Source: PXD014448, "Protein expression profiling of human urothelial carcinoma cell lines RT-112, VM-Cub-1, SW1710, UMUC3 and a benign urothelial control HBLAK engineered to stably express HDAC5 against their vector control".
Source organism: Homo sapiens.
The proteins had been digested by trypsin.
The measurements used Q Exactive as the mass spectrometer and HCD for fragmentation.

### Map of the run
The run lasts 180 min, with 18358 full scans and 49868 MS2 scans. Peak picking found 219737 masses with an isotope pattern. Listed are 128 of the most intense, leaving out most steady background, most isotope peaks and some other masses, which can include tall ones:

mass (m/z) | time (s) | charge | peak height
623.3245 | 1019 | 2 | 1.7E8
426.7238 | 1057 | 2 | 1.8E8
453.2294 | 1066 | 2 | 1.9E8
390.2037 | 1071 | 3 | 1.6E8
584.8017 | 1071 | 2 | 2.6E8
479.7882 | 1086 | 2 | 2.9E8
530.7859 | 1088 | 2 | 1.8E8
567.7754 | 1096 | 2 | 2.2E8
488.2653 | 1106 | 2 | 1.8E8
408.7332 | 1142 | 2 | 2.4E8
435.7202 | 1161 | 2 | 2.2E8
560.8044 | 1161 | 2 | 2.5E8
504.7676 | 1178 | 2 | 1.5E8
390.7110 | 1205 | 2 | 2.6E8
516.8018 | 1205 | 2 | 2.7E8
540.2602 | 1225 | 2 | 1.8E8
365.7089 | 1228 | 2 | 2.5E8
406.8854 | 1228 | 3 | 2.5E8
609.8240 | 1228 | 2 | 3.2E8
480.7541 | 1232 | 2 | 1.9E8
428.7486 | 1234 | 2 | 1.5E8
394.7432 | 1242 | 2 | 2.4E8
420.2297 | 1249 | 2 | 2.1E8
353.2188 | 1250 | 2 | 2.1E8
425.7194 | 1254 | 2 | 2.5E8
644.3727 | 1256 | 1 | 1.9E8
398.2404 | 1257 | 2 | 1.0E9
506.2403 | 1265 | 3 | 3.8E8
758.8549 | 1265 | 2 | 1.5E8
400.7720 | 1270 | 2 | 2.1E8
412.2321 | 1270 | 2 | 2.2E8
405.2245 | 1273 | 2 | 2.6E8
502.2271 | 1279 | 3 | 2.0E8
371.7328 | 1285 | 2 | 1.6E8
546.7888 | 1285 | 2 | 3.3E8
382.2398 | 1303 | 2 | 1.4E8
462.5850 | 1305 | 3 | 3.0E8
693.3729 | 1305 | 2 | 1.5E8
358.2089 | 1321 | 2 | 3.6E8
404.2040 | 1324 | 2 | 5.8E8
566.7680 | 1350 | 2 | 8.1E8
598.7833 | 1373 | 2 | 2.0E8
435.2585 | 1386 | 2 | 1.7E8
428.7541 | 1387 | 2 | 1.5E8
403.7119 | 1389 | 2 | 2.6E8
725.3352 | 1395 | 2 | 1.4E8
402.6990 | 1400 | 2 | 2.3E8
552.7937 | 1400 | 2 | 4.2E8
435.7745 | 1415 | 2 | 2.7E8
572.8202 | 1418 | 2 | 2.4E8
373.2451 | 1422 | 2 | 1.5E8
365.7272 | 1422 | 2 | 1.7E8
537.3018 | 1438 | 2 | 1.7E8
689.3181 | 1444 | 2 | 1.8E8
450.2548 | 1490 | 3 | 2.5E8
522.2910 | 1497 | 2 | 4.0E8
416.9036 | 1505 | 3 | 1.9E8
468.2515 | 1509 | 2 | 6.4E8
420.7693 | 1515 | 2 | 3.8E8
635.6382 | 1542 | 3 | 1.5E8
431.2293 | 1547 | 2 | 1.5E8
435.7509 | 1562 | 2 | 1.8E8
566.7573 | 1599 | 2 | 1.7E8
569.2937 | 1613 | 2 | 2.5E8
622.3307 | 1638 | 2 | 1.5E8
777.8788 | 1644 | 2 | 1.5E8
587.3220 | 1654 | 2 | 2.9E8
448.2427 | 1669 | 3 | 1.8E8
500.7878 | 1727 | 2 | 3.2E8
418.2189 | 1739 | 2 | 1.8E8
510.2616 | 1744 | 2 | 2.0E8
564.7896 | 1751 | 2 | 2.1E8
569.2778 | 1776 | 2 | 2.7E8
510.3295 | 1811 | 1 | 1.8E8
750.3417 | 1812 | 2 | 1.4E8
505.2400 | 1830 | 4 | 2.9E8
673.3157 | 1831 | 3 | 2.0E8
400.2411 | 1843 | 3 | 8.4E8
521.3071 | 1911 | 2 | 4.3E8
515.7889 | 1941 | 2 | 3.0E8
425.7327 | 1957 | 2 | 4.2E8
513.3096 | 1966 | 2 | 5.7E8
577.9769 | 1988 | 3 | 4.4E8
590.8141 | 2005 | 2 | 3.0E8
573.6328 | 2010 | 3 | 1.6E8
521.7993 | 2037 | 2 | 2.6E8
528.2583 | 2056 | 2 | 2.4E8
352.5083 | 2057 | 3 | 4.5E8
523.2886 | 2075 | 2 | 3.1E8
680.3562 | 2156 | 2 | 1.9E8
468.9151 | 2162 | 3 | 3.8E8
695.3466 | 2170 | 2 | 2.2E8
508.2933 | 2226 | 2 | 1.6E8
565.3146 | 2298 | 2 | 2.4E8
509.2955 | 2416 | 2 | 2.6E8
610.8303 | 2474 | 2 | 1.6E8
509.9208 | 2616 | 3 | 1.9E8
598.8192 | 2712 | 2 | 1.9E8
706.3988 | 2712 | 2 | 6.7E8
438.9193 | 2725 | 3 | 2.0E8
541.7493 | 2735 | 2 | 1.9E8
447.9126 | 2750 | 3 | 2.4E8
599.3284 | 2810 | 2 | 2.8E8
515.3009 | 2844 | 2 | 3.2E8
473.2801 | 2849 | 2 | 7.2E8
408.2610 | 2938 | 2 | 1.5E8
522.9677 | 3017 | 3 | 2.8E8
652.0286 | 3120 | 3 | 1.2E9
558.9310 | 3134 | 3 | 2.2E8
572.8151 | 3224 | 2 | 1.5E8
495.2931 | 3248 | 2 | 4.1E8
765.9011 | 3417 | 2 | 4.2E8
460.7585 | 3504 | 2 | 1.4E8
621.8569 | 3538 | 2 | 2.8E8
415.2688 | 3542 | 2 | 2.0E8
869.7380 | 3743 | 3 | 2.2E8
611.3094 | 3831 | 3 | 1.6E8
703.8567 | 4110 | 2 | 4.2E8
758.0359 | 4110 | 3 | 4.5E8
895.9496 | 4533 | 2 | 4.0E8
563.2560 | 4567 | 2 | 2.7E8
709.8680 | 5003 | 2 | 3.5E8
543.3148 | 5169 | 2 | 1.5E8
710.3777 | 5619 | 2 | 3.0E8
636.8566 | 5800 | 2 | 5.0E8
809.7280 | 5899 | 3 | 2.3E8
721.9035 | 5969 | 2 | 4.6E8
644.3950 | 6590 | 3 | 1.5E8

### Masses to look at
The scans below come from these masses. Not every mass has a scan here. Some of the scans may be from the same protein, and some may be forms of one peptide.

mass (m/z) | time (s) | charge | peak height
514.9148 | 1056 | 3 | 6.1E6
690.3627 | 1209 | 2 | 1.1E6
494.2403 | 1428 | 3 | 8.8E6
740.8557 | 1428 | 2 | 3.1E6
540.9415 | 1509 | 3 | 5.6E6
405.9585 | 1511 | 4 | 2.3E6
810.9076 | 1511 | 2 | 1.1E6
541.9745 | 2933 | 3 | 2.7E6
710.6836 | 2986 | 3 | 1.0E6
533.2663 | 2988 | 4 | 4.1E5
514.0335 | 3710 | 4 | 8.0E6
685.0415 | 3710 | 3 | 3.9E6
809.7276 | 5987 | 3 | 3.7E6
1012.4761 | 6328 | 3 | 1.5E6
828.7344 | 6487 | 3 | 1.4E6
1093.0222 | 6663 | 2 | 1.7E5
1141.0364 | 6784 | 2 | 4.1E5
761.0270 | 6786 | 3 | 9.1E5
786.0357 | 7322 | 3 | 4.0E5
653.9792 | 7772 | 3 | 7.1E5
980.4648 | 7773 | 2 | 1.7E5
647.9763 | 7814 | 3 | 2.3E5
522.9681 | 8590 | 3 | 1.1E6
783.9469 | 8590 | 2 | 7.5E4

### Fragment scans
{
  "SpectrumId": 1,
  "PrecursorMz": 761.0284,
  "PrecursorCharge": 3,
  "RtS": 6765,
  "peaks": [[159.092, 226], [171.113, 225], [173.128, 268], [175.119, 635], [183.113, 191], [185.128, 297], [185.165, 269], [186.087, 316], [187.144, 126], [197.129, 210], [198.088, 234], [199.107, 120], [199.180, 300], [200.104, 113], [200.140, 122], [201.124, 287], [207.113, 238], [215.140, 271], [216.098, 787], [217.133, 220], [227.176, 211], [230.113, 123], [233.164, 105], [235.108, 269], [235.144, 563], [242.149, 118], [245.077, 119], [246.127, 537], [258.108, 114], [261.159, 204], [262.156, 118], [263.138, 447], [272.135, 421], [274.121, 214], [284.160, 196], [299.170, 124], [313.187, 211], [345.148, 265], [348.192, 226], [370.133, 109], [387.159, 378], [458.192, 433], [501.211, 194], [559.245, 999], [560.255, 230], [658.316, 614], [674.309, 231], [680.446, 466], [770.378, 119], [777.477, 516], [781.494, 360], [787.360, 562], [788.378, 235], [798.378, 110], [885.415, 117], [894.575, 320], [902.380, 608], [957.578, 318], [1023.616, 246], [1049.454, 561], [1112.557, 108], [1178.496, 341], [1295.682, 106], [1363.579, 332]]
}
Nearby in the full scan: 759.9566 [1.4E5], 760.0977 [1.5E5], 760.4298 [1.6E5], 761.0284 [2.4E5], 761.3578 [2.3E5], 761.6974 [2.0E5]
Explained peaks:
* 175.119 = y1
* 272.135 = y2
* 387.159 = y3
* 559.245 = y5
* 658.316 = y6
* 787.360 = y7
* 902.380 = y8
* 1049.454 = y9
* 1178.496 = y10
* 1363.579 = y12
* 216.098 = b2
* 370.133 = y3-NH3
* 198.088 = b2-H2O
* 674.309 = b6-H2O
* 788.378 = b7-NH3
* 171.113 = internal LG
* 173.128 = internal IS-CO
* 183.113 = internal IS-H2O
* 186.087 = internal GQ
* 199.180 = internal IL-CO
* 201.124 = internal IS
* 207.113 = internal SF-CO
* 227.176 = internal IL
* 230.113 = internal QE-CO
* 233.164 = internal FI-CO
* 235.108 = internal SF
* 245.077 = internal DE
* 258.108 = internal QE
* 261.159 = internal FI
* 299.170 = internal LGQ
* 348.192 = internal ISF
Proposed peptide: NTEISFILGQEFDEVTADD[Dehydrated]R (90%)

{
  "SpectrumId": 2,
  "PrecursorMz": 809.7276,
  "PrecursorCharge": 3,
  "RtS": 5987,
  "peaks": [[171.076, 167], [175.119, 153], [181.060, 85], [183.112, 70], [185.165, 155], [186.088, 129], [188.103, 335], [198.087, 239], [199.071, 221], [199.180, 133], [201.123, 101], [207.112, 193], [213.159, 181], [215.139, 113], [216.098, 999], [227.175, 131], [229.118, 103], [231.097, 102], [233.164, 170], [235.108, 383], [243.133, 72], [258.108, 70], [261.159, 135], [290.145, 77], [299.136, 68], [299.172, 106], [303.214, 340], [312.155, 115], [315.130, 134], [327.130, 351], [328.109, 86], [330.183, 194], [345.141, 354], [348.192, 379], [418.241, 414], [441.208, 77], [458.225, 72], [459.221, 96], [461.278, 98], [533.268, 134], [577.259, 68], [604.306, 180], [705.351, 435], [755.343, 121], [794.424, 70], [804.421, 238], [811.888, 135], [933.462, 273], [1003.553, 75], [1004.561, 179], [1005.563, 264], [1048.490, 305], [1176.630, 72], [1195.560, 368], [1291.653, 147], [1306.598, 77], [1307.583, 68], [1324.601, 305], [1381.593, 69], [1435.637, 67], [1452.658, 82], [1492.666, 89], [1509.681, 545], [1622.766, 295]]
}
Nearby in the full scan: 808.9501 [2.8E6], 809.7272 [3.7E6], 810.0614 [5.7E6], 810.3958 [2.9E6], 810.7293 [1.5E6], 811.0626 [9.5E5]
Relative to scan 1, the neutral mass is about 146.10 Da heavier. Shared peaks include that scan's b2. Shifted by that mass: that scan's y2 to 418.241 (y3 here), y3 to 533.268 (y4 here), y5 to 705.351 (y6 here), y6 to 804.421 (y7 here), y7 to 933.462 (y8 here).
Explained peaks:
* 303.214 = y2
* 418.241 = y3
* 533.268 = y4
* 604.306 = y5
* 705.351 = y6
* 804.421 = y7
* 933.462 = y8
* 1048.490 = y9
* 1195.560 = y10
* 1324.601 = y11
* 1452.658 = y12
* 1509.681 = y13
* 755.343 = y13²⁺
* 1622.766 = y14
* 811.888 = y14²⁺
* 216.098 = b2
* 345.141 = b3
* 458.225 = b4
* 1306.598 = y11-H2O
* 1307.583 = y11-NH3
* 1435.637 = y12-NH3
* 1492.666 = y13-NH3
* 198.087 = b2-H2O
* 199.071 = b2-NH3
* 327.130 = b3-H2O
* 188.103 = a2
* 183.112 = internal IS-H2O
* 186.088 = internal GQ
* 199.180 = internal IL-CO
* 201.123 = internal IS
* 207.112 = internal SF-CO
* 215.139 = internal EI-CO
* 227.175 = internal IL
* 229.118 = internal EV
* 231.097 = internal TE
* 233.164 = internal FI-CO
* 235.108 = internal SF
* 243.133 = internal EI
* 258.108 = internal QE
* 261.159 = internal FI
* 299.172 = internal LGQ
* 315.130 = internal GQE
* 330.183 = internal ISF-H2O
* 348.192 = internal ISF
* 461.278 = internal ISFI
Proposed peptide: NTEISFILGQEFDEVTADDRK (99%)

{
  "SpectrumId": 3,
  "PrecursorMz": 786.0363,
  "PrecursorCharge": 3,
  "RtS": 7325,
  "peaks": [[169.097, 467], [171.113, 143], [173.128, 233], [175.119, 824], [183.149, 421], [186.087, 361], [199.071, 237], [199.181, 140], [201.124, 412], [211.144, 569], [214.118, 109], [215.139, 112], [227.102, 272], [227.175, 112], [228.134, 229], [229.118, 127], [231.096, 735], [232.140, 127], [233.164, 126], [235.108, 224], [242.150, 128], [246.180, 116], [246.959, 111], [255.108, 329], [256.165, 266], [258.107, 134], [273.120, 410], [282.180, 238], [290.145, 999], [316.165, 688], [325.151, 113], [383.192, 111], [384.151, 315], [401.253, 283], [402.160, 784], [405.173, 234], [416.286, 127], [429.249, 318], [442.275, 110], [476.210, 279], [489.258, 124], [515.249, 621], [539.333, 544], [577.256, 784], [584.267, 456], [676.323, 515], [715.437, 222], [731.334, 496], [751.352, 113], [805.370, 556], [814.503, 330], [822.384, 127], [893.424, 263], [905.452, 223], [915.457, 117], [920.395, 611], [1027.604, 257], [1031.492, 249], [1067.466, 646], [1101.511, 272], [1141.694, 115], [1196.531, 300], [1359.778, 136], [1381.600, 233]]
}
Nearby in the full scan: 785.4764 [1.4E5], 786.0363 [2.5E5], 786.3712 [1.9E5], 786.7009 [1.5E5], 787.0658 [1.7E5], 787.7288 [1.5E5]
Explained peaks:
* 175.119 = y1
* 290.145 = y2
* 405.173 = y3
* 476.210 = y4
* 577.256 = y5
* 676.323 = y6
* 805.370 = y7
* 920.395 = y8
* 1067.466 = y9
* 1381.600 = y12
* 273.120 = b2
* 402.160 = b3
* 515.249 = b4
* 255.108 = b2-H2O
* 384.151 = b3-H2O
* 584.267 = b5-H2O
* 731.334 = b6-H2O
* 171.113 = internal LG
* 173.128 = internal IS-CO
* 186.087 = internal GQ
* 199.181 = internal IL-CO
* 201.124 = internal IS
* 227.175 = internal IL
* 229.118 = internal EV
* 231.096 = internal TE
* 235.108 = internal SF
* 258.107 = internal QE
Proposed peptide: [Carbamidomethyl]-NTEISFILGQEFDEVTADDR (75%); none of these (25%)

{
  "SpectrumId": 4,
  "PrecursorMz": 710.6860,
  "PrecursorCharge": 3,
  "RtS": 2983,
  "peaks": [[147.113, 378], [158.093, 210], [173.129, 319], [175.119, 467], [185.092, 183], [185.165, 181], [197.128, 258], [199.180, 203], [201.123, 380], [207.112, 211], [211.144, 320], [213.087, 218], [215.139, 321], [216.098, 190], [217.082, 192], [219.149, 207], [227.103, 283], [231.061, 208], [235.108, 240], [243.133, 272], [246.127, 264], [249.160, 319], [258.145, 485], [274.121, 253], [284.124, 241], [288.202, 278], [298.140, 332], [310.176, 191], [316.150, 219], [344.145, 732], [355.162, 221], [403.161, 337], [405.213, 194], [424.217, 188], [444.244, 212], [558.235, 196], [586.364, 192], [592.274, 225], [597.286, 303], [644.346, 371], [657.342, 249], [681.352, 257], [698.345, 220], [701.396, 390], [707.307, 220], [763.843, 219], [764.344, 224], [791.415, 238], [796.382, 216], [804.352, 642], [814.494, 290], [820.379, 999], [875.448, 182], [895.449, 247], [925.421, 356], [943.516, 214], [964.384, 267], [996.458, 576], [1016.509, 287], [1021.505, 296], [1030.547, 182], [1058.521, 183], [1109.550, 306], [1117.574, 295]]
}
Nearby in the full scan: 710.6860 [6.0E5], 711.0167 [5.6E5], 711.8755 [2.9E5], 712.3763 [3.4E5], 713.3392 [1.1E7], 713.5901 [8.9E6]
Explained peaks:
* 147.113 = y1
* 310.176 = y2
* 424.217 = y3
* 681.352 = y5
* 796.382 = y6
* 925.421 = y7
* 996.458 = y8
* 1109.550 = y9
* 644.346 = b5
* 791.415 = b6
* 1021.505 = b8
* 875.448 = b7-NH3
* 1117.574 = b9-NH3
* 403.161 = internal C[Carbamidomethyl]LE
Proposed peptide: KC[Carbamidomethyl]LELFTELAEDKENYK (99%)

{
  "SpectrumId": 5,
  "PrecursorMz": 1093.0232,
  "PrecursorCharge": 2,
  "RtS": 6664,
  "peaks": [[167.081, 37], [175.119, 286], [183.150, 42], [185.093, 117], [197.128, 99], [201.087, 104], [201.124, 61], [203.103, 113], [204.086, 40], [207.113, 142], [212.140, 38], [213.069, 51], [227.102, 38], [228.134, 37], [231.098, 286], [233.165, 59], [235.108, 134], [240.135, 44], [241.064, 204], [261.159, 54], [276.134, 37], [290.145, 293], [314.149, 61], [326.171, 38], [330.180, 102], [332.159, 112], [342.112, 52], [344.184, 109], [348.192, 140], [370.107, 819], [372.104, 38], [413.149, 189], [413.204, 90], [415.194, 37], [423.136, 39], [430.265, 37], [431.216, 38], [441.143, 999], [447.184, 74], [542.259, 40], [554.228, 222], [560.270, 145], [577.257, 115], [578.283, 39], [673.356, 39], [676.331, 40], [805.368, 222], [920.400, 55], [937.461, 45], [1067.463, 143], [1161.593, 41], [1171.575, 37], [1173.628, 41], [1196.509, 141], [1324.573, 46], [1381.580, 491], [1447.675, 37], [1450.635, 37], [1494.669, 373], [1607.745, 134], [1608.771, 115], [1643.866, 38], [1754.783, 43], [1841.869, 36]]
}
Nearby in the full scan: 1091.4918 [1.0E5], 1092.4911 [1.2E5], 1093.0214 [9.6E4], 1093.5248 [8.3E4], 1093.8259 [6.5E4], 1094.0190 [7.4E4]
Explained peaks:
* 175.119 = y1
* 290.145 = y2
* 577.257 = y5
* 676.331 = y6
* 805.368 = y7
* 920.400 = y8
* 1067.463 = y9
* 1196.509 = y10
* 1324.573 = y11
* 1381.580 = y12
* 1494.669 = y13
* 1607.745 = y14
* 1841.869 = y16
* 231.098 = b2
* 344.184 = b3
* 431.216 = b4
* 578.283 = b5
* 1608.771 = b14
* 326.171 = b3-H2O
* 413.204 = b4-H2O
* 560.270 = b5-H2O
* 673.356 = b6-H2O
* 203.103 = a2
* 201.124 = internal IS
* 207.113 = internal SF-CO
* 233.165 = internal FI-CO
* 235.108 = internal SF
* 261.159 = internal FI
* 330.180 = internal ISF-H2O
* 348.192 = internal ISF
Proposed peptide: TEISFILGQEFDEVTADDR (99%)

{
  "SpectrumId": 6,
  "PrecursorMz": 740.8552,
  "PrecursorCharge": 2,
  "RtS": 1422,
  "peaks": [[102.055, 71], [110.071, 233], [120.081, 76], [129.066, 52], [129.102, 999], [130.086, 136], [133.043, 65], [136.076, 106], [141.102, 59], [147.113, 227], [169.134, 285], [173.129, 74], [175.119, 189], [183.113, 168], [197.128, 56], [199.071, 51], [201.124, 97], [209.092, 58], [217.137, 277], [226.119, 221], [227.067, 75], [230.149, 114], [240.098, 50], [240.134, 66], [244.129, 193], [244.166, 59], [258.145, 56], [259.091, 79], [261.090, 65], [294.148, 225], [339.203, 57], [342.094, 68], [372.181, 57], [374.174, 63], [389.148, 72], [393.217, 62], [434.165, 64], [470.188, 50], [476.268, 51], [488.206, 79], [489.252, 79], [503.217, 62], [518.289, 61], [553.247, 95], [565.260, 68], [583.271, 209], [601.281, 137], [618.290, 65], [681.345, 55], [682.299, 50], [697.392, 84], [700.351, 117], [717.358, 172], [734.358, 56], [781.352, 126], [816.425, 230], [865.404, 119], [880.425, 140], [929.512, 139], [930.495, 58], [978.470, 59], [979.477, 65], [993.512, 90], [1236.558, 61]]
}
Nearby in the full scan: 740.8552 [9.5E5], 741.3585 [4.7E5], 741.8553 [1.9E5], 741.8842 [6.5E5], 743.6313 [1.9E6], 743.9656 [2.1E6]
Explained peaks:
* 147.113 = y1
* 294.148 = y2
* 393.217 = y3
* 553.247 = y4
* 682.299 = y5
* 781.352 = y6
* 880.425 = y7
* 993.512 = y8
* 601.281 = b5
* 700.351 = b6
* 129.102 = y1-H2O
* 130.086 = y1-NH3
* 230.149 = y2-CH4SO
* 489.252 = y4-CH4SO
* 618.290 = y5-CH4SO
* 717.358 = y6-CH4SO
* 816.425 = y7-CH4SO
* 929.512 = y8-CH4SO
* 227.067 = b2-H2O
* 342.094 = b3-H2O
* 470.188 = b4-H2O
* 583.271 = b5-H2O
* 102.055 = a1
* 389.148 = internal VEC[Carbamidomethyl]
* 133.043 = immonium C(cam)
Proposed peptide: EDDKLVVEC[Carbamidomethyl]VM[Oxidation]K (99%)

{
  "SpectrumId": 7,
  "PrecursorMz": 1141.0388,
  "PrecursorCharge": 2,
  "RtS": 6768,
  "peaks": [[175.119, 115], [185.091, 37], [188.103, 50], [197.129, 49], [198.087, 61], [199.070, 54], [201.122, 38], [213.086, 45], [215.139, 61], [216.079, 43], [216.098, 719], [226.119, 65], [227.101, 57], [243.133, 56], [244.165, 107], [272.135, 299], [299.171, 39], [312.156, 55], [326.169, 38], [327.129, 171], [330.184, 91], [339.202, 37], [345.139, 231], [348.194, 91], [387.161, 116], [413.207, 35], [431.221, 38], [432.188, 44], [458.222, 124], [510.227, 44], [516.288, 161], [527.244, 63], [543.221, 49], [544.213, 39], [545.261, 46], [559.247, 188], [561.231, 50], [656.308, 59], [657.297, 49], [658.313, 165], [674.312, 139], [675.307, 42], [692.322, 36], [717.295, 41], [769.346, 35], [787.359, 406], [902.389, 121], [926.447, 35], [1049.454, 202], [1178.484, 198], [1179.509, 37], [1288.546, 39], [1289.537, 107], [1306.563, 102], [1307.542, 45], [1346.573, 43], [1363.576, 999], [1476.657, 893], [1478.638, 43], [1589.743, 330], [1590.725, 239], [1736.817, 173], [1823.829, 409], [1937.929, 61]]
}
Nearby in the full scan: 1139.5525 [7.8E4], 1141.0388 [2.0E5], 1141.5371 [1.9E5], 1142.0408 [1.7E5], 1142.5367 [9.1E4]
Same neutral mass as scan 1, at another charge and at about the same time. The peaks in common include scan 1's y3, y5, y6, y7, y8, y9, y10 and y12.
Explained peaks:
* 175.119 = y1
* 272.135 = y2
* 387.161 = y3
* 559.247 = y5
* 658.313 = y6
* 787.359 = y7
* 902.389 = y8
* 1049.454 = y9
* 1178.484 = y10
* 1306.563 = y11
* 1363.576 = y12
* 1476.657 = y13
* 1589.743 = y14
* 1736.817 = y15
* 1823.829 = y16
* 216.098 = b2
* 345.139 = b3
* 458.222 = b4
* 545.261 = b5
* 692.322 = b6
* 769.346 = y7-H2O
* 1288.546 = y11-H2O
* 1289.537 = y11-NH3
* 1346.573 = y12-NH3
* 198.087 = b2-H2O
* 199.070 = b2-NH3
* 327.129 = b3-H2O
* 527.244 = b5-H2O
* 674.312 = b6-H2O
* 675.307 = b6-NH3
* 188.103 = a2
* 201.122 = internal IS
* 215.139 = internal EI-CO
* 243.133 = internal EI
* 299.171 = internal LGQ
* 330.184 = internal ISF-H2O
* 348.194 = internal ISF
Proposed peptide: NTEISFILGQEFDEVTADD[Dehydrated]R (90%)

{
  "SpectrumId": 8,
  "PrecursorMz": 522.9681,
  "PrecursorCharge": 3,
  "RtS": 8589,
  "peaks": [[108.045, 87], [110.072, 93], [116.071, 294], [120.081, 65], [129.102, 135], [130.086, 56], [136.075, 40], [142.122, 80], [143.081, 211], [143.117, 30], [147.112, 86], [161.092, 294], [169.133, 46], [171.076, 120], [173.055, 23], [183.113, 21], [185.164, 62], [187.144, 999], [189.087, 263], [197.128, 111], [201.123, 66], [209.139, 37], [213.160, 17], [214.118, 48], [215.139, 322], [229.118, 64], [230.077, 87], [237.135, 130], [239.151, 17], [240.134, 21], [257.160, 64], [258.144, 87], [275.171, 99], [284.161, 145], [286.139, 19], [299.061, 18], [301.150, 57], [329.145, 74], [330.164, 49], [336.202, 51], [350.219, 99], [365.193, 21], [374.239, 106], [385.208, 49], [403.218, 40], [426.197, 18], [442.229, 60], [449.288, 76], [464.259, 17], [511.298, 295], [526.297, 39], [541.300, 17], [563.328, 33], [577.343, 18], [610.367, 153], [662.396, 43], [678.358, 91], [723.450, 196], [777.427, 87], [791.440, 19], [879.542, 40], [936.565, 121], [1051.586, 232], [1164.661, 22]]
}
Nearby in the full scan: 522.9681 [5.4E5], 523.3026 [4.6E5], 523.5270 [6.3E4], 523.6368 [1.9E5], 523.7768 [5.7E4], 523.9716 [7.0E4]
Explained peaks:
* 147.112 = y1
* 275.171 = y2
* 374.239 = y3
* 511.298 = y4
* 610.367 = y5
* 723.450 = y6
* 879.542 = y8
* 936.565 = y9
* 1051.586 = y10
* 526.297 = y10²⁺
* 1164.661 = y11
* 189.087 = b2
* 403.218 = b4
* 129.102 = y1-H2O
* 130.086 = y1-NH3
* 257.160 = y2-H2O
* 258.144 = y2-NH3
* 171.076 = b2-H2O
* 284.161 = b3-H2O
* 385.208 = b4-H2O
* 161.092 = a2
* 214.118 = internal GGV
* 230.077 = internal DGG
* 286.139 = internal LDG
* 329.145 = internal DGGV
* 330.164 = internal TLD
* 336.202 = internal VHV
* 350.219 = internal LVH
* 365.193 = internal HVQ
* 449.288 = internal VLVH
* 464.259 = internal VHVQ
* 110.072 = immonium H
Proposed peptide: STITLDGGVLVHVQK (99%)

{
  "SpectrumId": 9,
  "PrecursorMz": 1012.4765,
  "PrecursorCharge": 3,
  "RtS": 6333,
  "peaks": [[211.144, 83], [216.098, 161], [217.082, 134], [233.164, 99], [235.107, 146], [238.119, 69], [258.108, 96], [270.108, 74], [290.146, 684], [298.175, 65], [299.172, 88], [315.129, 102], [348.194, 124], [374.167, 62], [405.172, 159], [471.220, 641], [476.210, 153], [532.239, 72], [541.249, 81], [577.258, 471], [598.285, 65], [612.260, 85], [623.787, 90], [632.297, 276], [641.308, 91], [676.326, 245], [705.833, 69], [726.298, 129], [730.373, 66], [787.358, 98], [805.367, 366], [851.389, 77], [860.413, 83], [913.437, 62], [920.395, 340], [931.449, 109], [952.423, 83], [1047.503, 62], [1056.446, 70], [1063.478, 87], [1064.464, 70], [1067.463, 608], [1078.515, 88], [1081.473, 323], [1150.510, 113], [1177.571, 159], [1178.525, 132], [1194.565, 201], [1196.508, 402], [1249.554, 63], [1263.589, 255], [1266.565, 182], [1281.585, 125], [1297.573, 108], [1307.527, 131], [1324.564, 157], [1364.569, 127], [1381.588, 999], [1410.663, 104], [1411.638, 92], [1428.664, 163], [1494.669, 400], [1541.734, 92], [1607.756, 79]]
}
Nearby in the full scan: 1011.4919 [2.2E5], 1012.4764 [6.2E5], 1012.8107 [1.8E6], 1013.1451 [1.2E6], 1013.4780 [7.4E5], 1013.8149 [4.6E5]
Against scan 5, this peptide measures about 850.38 Da heavier. Shared peaks include scan 5's y7, y8, y9, y10, y11, y12, y13 and y14. Shifted by that mass: scan 5's b2 to 1081.473 (b9 here), b3 to 1194.565 (b10 here), b4 to 1281.585 (b11 here), b5 to 1428.664 (b12 here).
Explained peaks:
* 290.146 = y2
* 405.172 = y3
* 476.210 = y4
* 577.258 = y5
* 676.326 = y6
* 805.367 = y7
* 920.395 = y8
* 1067.463 = y9
* 1196.508 = y10
* 1324.564 = y11
* 1381.588 = y12
* 1494.669 = y13
* 1607.756 = y14
* 217.082 = b2
* 851.389 = b7
* 1081.473 = b9
* 541.249 = b9²⁺
* 1194.565 = b10
* 1281.585 = b11
* 641.308 = b11²⁺
* 1428.664 = b12
* 1541.734 = b13
* 787.358 = y7-H2O
* 1307.527 = y11-NH3
* 1364.569 = y12-NH3
* 1063.478 = b9-H2O
* 532.239 = b9-H2O²⁺
* 1263.589 = b11-H2O
* 632.297 = b11-H2O²⁺
* 1410.663 = b12-H2O
* 1411.638 = b12-NH3
* 705.833 = b12-H2O²⁺
* 216.098 = internal NT
* 235.107 = internal SF
* 258.108 = internal QE
* 299.172 = internal LGQ
* 315.129 = internal GQE
* 348.194 = internal ISF
Proposed peptide: SESTFK[Carbamidomethyl]NTEISFILGQEFDEVTADDR (65%); [Carbamidomethyl]-SESTFKNTEISFILGQEFDEVTADDR (5%); none of these (30%)
These differ only in where the modification sits.

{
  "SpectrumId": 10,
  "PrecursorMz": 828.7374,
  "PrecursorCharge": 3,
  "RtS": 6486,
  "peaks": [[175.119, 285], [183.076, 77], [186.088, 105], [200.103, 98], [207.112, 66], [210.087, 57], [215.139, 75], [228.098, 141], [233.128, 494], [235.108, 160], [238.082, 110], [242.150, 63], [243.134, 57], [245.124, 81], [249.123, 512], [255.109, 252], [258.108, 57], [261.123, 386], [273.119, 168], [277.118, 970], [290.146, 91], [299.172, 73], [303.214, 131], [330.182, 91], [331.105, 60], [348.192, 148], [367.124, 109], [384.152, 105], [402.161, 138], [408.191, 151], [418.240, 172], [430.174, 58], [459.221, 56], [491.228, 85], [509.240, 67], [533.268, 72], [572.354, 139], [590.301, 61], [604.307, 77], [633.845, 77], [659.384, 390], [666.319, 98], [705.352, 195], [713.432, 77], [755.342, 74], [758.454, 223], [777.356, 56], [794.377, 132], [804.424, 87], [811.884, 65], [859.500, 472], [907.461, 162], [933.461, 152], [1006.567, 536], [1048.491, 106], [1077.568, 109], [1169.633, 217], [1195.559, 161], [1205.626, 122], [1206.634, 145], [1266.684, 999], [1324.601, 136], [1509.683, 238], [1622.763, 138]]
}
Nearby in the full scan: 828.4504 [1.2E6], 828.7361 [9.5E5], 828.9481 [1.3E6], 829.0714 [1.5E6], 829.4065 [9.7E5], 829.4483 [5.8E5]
Relative to scan 2, the neutral mass is about 57.03 Da heavier. Shared peaks include that scan's y8, y9, y10, y11, y13, y13²⁺, y14 and y14²⁺. Shifted by that mass: that scan's b2 to 273.119, b3 to 402.161.
Explained peaks:
* 303.214 = y2
* 418.240 = y3
* 533.268 = y4
* 604.307 = y5
* 705.352 = y6
* 804.424 = y7
* 933.461 = y8
* 1048.491 = y9
* 1195.559 = y10
* 1324.601 = y11
* 1509.683 = y13
* 755.342 = y13²⁺
* 1622.763 = y14
* 811.884 = y14²⁺
* 273.119 = b2
* 402.161 = b3
* 255.109 = b2-H2O
* 384.152 = b3-H2O
* 245.124 = a2
* 299.172 = internal LGQ
* 330.182 = internal ISF-H2O
* 348.192 = internal ISF
Proposed peptide: [Carbamidomethyl]-NTEISFILGQEFDEVTADDRK (70%); none of these (30%)

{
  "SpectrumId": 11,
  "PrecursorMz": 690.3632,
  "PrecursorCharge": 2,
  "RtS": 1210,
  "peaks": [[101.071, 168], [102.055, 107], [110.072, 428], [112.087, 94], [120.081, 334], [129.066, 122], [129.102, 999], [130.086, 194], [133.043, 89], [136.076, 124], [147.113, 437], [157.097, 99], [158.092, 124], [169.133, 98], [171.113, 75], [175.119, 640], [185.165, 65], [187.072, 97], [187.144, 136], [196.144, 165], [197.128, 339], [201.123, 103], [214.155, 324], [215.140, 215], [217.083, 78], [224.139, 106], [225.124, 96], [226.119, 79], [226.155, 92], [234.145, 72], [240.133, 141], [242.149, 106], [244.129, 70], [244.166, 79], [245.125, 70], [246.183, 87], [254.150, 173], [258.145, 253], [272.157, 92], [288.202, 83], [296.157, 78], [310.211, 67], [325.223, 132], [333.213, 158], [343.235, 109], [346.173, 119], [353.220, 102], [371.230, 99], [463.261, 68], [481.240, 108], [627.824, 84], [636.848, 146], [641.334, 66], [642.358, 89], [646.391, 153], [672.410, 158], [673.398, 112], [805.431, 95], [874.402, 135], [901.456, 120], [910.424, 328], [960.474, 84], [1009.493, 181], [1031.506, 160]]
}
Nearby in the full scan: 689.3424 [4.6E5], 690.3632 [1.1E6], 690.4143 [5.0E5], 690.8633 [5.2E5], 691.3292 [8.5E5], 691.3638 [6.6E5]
Explained peaks:
* 147.113 = y1
* 481.240 = y4
* 910.424 = y8
* 1009.493 = y9
* 157.097 = b2
* 258.145 = b3
* 371.230 = b4
* 130.086 = y1-NH3
* 244.129 = y2-NH3
* 240.133 = b3-H2O
* 353.220 = b4-H2O
* 129.102 = a2
* 343.235 = a4
* 102.055 = immonium E
* 136.076 = immonium Y
Proposed peptide: VGTLVGEDKYGNK (99%)

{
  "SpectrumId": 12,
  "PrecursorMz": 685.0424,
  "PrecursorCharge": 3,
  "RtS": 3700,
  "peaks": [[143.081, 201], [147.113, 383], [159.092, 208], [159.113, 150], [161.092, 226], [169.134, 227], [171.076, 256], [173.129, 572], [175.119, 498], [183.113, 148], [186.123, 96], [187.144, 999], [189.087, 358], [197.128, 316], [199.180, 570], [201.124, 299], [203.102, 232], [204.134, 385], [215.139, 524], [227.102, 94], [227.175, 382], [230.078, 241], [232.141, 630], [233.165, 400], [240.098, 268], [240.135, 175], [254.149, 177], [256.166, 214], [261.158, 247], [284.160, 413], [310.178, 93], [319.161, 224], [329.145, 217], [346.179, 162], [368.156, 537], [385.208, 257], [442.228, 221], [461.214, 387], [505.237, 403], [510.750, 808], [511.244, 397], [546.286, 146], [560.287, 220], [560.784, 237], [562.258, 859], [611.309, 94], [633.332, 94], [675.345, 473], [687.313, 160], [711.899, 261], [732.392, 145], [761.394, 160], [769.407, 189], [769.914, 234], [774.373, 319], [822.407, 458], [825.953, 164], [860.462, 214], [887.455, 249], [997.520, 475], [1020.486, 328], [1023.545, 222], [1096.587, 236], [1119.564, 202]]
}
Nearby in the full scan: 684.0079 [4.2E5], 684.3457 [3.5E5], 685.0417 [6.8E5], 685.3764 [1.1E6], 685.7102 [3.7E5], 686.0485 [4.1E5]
Against scan 8, the neutral mass is about 486.22 Da heavier. Recurring here: scan 8's b2 and y1. Moved by the same mass, divided by the ion's charge: that scan's y2 to 761.394 (y6 here), y3 to 860.462 (y7 here), y4 to 997.520 (y8 here), y5 to 1096.587 (y9 here), y10²⁺ to 769.407 (y14²⁺ here).
Explained peaks:
* 147.113 = y1
* 204.134 = y2
* 319.161 = y3
* 505.237 = y4
* 633.332 = y5
* 761.394 = y6
* 860.462 = y7
* 997.520 = y8
* 1096.587 = y9
* 711.899 = y13²⁺
* 769.407 = y14²⁺
* 825.953 = y15²⁺
* 189.087 = b2
* 186.123 = y2-H2O
* 171.076 = b2-H2O
* 284.160 = b3-H2O
* 385.208 = b4-H2O
* 161.092 = a2
* 230.078 = internal DGG
* 329.145 = internal DGGV
* 159.092 = immonium W
* 769.914 = y14²⁺+i
Proposed peptide: STITLDGGVLVHVQKWDGK (99%)
Another precursor seems to contribute: VPGLHHTYDVLFLGTGDGR, charge 3, m/z 685.35; its peaks: y1 175.119, b2 197.128, y2 232.141, b3 254.149, y6 562.258, y7 675.345, y8 822.407, b9 1020.486

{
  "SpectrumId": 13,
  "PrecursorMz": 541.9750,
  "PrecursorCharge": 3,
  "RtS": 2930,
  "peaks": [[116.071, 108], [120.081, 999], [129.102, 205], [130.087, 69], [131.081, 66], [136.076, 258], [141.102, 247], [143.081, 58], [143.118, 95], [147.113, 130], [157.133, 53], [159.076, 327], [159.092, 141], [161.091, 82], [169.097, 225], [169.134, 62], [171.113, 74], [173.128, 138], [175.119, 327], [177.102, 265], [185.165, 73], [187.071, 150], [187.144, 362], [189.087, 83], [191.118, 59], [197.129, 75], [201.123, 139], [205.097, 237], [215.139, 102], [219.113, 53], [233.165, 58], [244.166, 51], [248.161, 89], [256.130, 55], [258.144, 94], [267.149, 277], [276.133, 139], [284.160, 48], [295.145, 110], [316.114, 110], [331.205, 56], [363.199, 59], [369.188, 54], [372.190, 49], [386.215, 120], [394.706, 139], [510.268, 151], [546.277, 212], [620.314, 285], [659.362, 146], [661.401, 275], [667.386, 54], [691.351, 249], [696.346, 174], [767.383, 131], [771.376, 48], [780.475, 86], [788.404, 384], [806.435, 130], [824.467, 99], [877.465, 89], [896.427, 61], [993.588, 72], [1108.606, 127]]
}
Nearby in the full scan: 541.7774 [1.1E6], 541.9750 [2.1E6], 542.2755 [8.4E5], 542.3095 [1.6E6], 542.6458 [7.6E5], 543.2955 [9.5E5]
Explained peaks:
* 147.113 = y1
* 667.386 = y5
* 780.475 = y6
* 993.588 = y9
* 1108.606 = y10
* 189.087 = b2
* 129.102 = y1-H2O
* 130.087 = y1-NH3
* 258.144 = y2-NH3
* 284.160 = b3-H2O
* 161.091 = a2
Proposed peptide: STITLDGGVLVH[Carbamidomethyl]VQK (40%); none of these (60%)

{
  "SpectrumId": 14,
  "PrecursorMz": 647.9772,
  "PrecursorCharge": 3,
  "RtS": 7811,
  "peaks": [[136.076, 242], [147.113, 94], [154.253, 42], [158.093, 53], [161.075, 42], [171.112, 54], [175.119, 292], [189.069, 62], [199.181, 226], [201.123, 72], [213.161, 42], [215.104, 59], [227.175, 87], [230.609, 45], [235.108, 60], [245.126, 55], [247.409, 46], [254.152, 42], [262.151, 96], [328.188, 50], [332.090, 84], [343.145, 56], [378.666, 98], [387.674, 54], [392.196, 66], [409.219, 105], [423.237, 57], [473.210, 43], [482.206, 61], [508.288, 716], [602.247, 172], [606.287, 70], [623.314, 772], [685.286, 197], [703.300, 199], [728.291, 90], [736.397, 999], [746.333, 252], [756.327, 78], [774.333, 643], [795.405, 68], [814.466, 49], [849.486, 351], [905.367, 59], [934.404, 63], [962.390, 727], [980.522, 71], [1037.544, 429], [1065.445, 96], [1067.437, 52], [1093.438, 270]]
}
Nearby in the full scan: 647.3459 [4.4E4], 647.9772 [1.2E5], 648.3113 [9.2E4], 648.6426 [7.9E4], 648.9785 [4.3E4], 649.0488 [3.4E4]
Explained peaks:
* 175.119 = y1
* 262.151 = y2
* 409.219 = y3
* 508.288 = y4
* 623.314 = y5
* 736.397 = y6
* 849.486 = y7
* 980.522 = y8
* 1037.544 = y9
* 473.210 = b4
* 602.247 = b5
* 703.300 = b6
* 774.333 = b7
* 905.367 = b8
* 962.390 = b9
* 1093.438 = b10
* 158.093 = y1-NH3
* 245.126 = y2-NH3
* 392.196 = y3-NH3
* 606.287 = y5-NH3
* 685.286 = b6-H2O
* 756.327 = b7-H2O
* 746.333 = a7
* 934.404 = a9
* 1065.445 = a10
* 161.075 = internal MG-CO
* 189.069 = internal MG
* 199.181 = internal II-CO
* 215.104 = internal DV
* 227.175 = internal II
* 235.108 = internal FS
* 328.188 = internal IDV
Proposed peptide: M[Oxidation]TE[Dehydrated]LETAMGMIIDVFSR (40%); M[Oxidation]T[Dehydrated]ELETAMGMIIDVFSR (25%); M[Oxidation]TELE[Dehydrated]TAMGMIIDVFSR (15%); none of these (20%)
These differ only in where the modification sits.

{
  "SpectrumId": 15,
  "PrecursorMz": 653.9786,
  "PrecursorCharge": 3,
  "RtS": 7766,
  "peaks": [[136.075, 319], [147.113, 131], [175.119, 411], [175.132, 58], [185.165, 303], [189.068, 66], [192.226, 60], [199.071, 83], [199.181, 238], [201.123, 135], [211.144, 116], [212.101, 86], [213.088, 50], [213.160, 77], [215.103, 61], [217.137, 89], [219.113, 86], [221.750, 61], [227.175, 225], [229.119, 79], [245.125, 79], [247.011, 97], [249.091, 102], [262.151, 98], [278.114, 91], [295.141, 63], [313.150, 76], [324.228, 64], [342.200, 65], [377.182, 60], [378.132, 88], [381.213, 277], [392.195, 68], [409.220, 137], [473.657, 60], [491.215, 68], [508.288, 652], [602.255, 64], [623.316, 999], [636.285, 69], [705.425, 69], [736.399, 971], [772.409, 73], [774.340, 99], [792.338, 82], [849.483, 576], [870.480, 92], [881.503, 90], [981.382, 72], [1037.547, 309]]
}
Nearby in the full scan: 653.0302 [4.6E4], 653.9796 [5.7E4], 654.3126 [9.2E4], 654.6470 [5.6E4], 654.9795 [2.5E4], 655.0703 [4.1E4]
Explained peaks:
* 175.119 = y1
* 262.151 = y2
* 409.220 = y3
* 508.288 = y4
* 623.316 = y5
* 736.399 = y6
* 849.483 = y7
* 1037.547 = y9
* 249.091 = b2
* 378.132 = b3
* 491.215 = b4
* 792.338 = b7
* 245.125 = y2-NH3
* 392.195 = y3-NH3
* 602.255 = b5-H2O
* 774.340 = b7-H2O
* 189.068 = internal MG
* 199.181 = internal II-CO
* 201.123 = internal ID-CO
* 215.103 = internal DV
* 227.175 = internal II
* 229.119 = internal ID
* 342.200 = internal IID
Proposed peptide: M[Oxidation]TELETAMGMIIDVFSR (99%)

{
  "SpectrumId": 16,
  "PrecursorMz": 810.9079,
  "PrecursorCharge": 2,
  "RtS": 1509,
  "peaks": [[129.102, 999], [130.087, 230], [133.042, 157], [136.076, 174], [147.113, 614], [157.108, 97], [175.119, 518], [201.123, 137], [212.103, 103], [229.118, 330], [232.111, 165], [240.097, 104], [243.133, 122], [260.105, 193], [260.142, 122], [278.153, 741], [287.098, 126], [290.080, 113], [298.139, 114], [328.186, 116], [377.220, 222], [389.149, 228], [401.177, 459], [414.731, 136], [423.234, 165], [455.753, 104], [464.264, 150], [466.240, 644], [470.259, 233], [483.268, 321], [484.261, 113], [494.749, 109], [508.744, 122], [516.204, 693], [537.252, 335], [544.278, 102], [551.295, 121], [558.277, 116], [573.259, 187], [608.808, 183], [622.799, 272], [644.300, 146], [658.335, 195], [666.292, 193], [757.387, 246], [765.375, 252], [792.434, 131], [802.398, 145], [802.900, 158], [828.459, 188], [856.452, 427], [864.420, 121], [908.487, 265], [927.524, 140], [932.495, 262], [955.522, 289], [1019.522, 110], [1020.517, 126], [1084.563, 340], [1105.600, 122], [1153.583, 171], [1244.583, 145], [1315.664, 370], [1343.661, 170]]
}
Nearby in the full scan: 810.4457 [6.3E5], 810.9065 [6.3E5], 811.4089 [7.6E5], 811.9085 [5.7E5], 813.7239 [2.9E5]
Explained peaks:
* 147.113 = y1
* 278.153 = y2
* 377.220 = y3
* 537.252 = y4
* 666.292 = y5
* 864.420 = y7
* 1105.600 = y9
* 401.177 = b3
* 516.204 = b4
* 644.300 = b5
* 757.387 = b6
* 856.452 = b7
* 955.522 = b8
* 1084.563 = b9
* 1244.583 = b10
* 622.799 = b10²⁺
* 1343.661 = b11
* 129.102 = y1-H2O
* 130.087 = y1-NH3
* 260.142 = y2-H2O
* 828.459 = a7
* 927.524 = a8
* 1315.664 = a11
* 802.398 = p-NH3²⁺
* 201.123 = internal VE-CO
* 229.118 = internal VE
* 232.111 = internal C[Carbamidomethyl]V-CO
* 260.105 = internal C[Carbamidomethyl]V
* 290.080 = internal EC[Carbamidomethyl]
* 328.186 = internal VVE
* 389.149 = internal VEC[Carbamidomethyl]
* 133.042 = immonium C(cam)
* 802.900 = p-NH3²⁺+i
Proposed peptide: REDDKLVVEC[Carbamidomethyl]VMK (99%)

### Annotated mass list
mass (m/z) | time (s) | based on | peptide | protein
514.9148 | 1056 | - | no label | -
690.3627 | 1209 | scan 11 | VGTLVGEDKYGNK | NDUFA12
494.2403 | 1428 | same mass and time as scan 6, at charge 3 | EDDKLVVEC[Carbamidomethyl]VM[Oxidation]K | FABP4
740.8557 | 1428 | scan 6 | EDDKLVVEC[Carbamidomethyl]VM[Oxidation]K | FABP4
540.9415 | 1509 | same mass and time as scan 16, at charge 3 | REDDKLVVEC[Carbamidomethyl]VMK | FABP4
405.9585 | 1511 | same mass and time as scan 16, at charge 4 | REDDKLVVEC[Carbamidomethyl]VMK | FABP4
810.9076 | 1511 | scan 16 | REDDKLVVEC[Carbamidomethyl]VMK | FABP4
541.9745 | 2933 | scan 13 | STITLDGGVLVH[Carbamidomethyl]VQK (only a guess) | FABP4, if the peptide is right
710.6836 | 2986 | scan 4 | KC[Carbamidomethyl]LELFTELAEDKENYK | HSP90AA1
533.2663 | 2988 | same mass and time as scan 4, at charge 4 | KC[Carbamidomethyl]LELFTELAEDKENYK | HSP90AA1
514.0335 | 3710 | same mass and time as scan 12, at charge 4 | STITLDGGVLVHVQKWDGK | FABP4
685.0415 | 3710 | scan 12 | STITLDGGVLVHVQKWDGK | FABP4
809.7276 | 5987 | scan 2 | NTEISFILGQEFDEVTADDRK | FABP4
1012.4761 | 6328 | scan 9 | SESTFK[Carbamidomethyl]NTEISFILGQEFDEVTADDR (uncertain) | FABP4, if the peptide is right
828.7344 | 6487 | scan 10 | [Carbamidomethyl]-NTEISFILGQEFDEVTADDRK (uncertain) | FABP4, if the peptide is right
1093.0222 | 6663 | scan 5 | TEISFILGQEFDEVTADDR | FABP4
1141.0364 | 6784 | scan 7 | NTEISFILGQEFDEVTADD[Dehydrated]R | FABP4
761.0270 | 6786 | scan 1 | NTEISFILGQEFDEVTADD[Dehydrated]R | FABP4
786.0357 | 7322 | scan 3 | [Carbamidomethyl]-NTEISFILGQEFDEVTADDR (uncertain) | FABP4, if the peptide is right
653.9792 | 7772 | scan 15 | M[Oxidation]TELETAMGMIIDVFSR | S100P
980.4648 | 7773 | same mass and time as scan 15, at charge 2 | M[Oxidation]TELETAMGMIIDVFSR | S100P
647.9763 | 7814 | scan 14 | M[Oxidation]TE[Dehydrated]LETAMGMIIDVFSR (site uncertain) | S100P
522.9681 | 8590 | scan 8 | STITLDGGVLVHVQK | FABP4
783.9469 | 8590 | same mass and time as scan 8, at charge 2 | STITLDGGVLVHVQK | FABP4

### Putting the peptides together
- Scans 1, 2, 5, 6, 7, 8, 12 and 16: 7 peptides of Fatty acid-binding protein, adipocyte (FABP4, P15090). These scans cover residues 60-80, 83-101 and 109-121 of its 132 residues. Scans 3, 9, 10 and 13 may belong here too.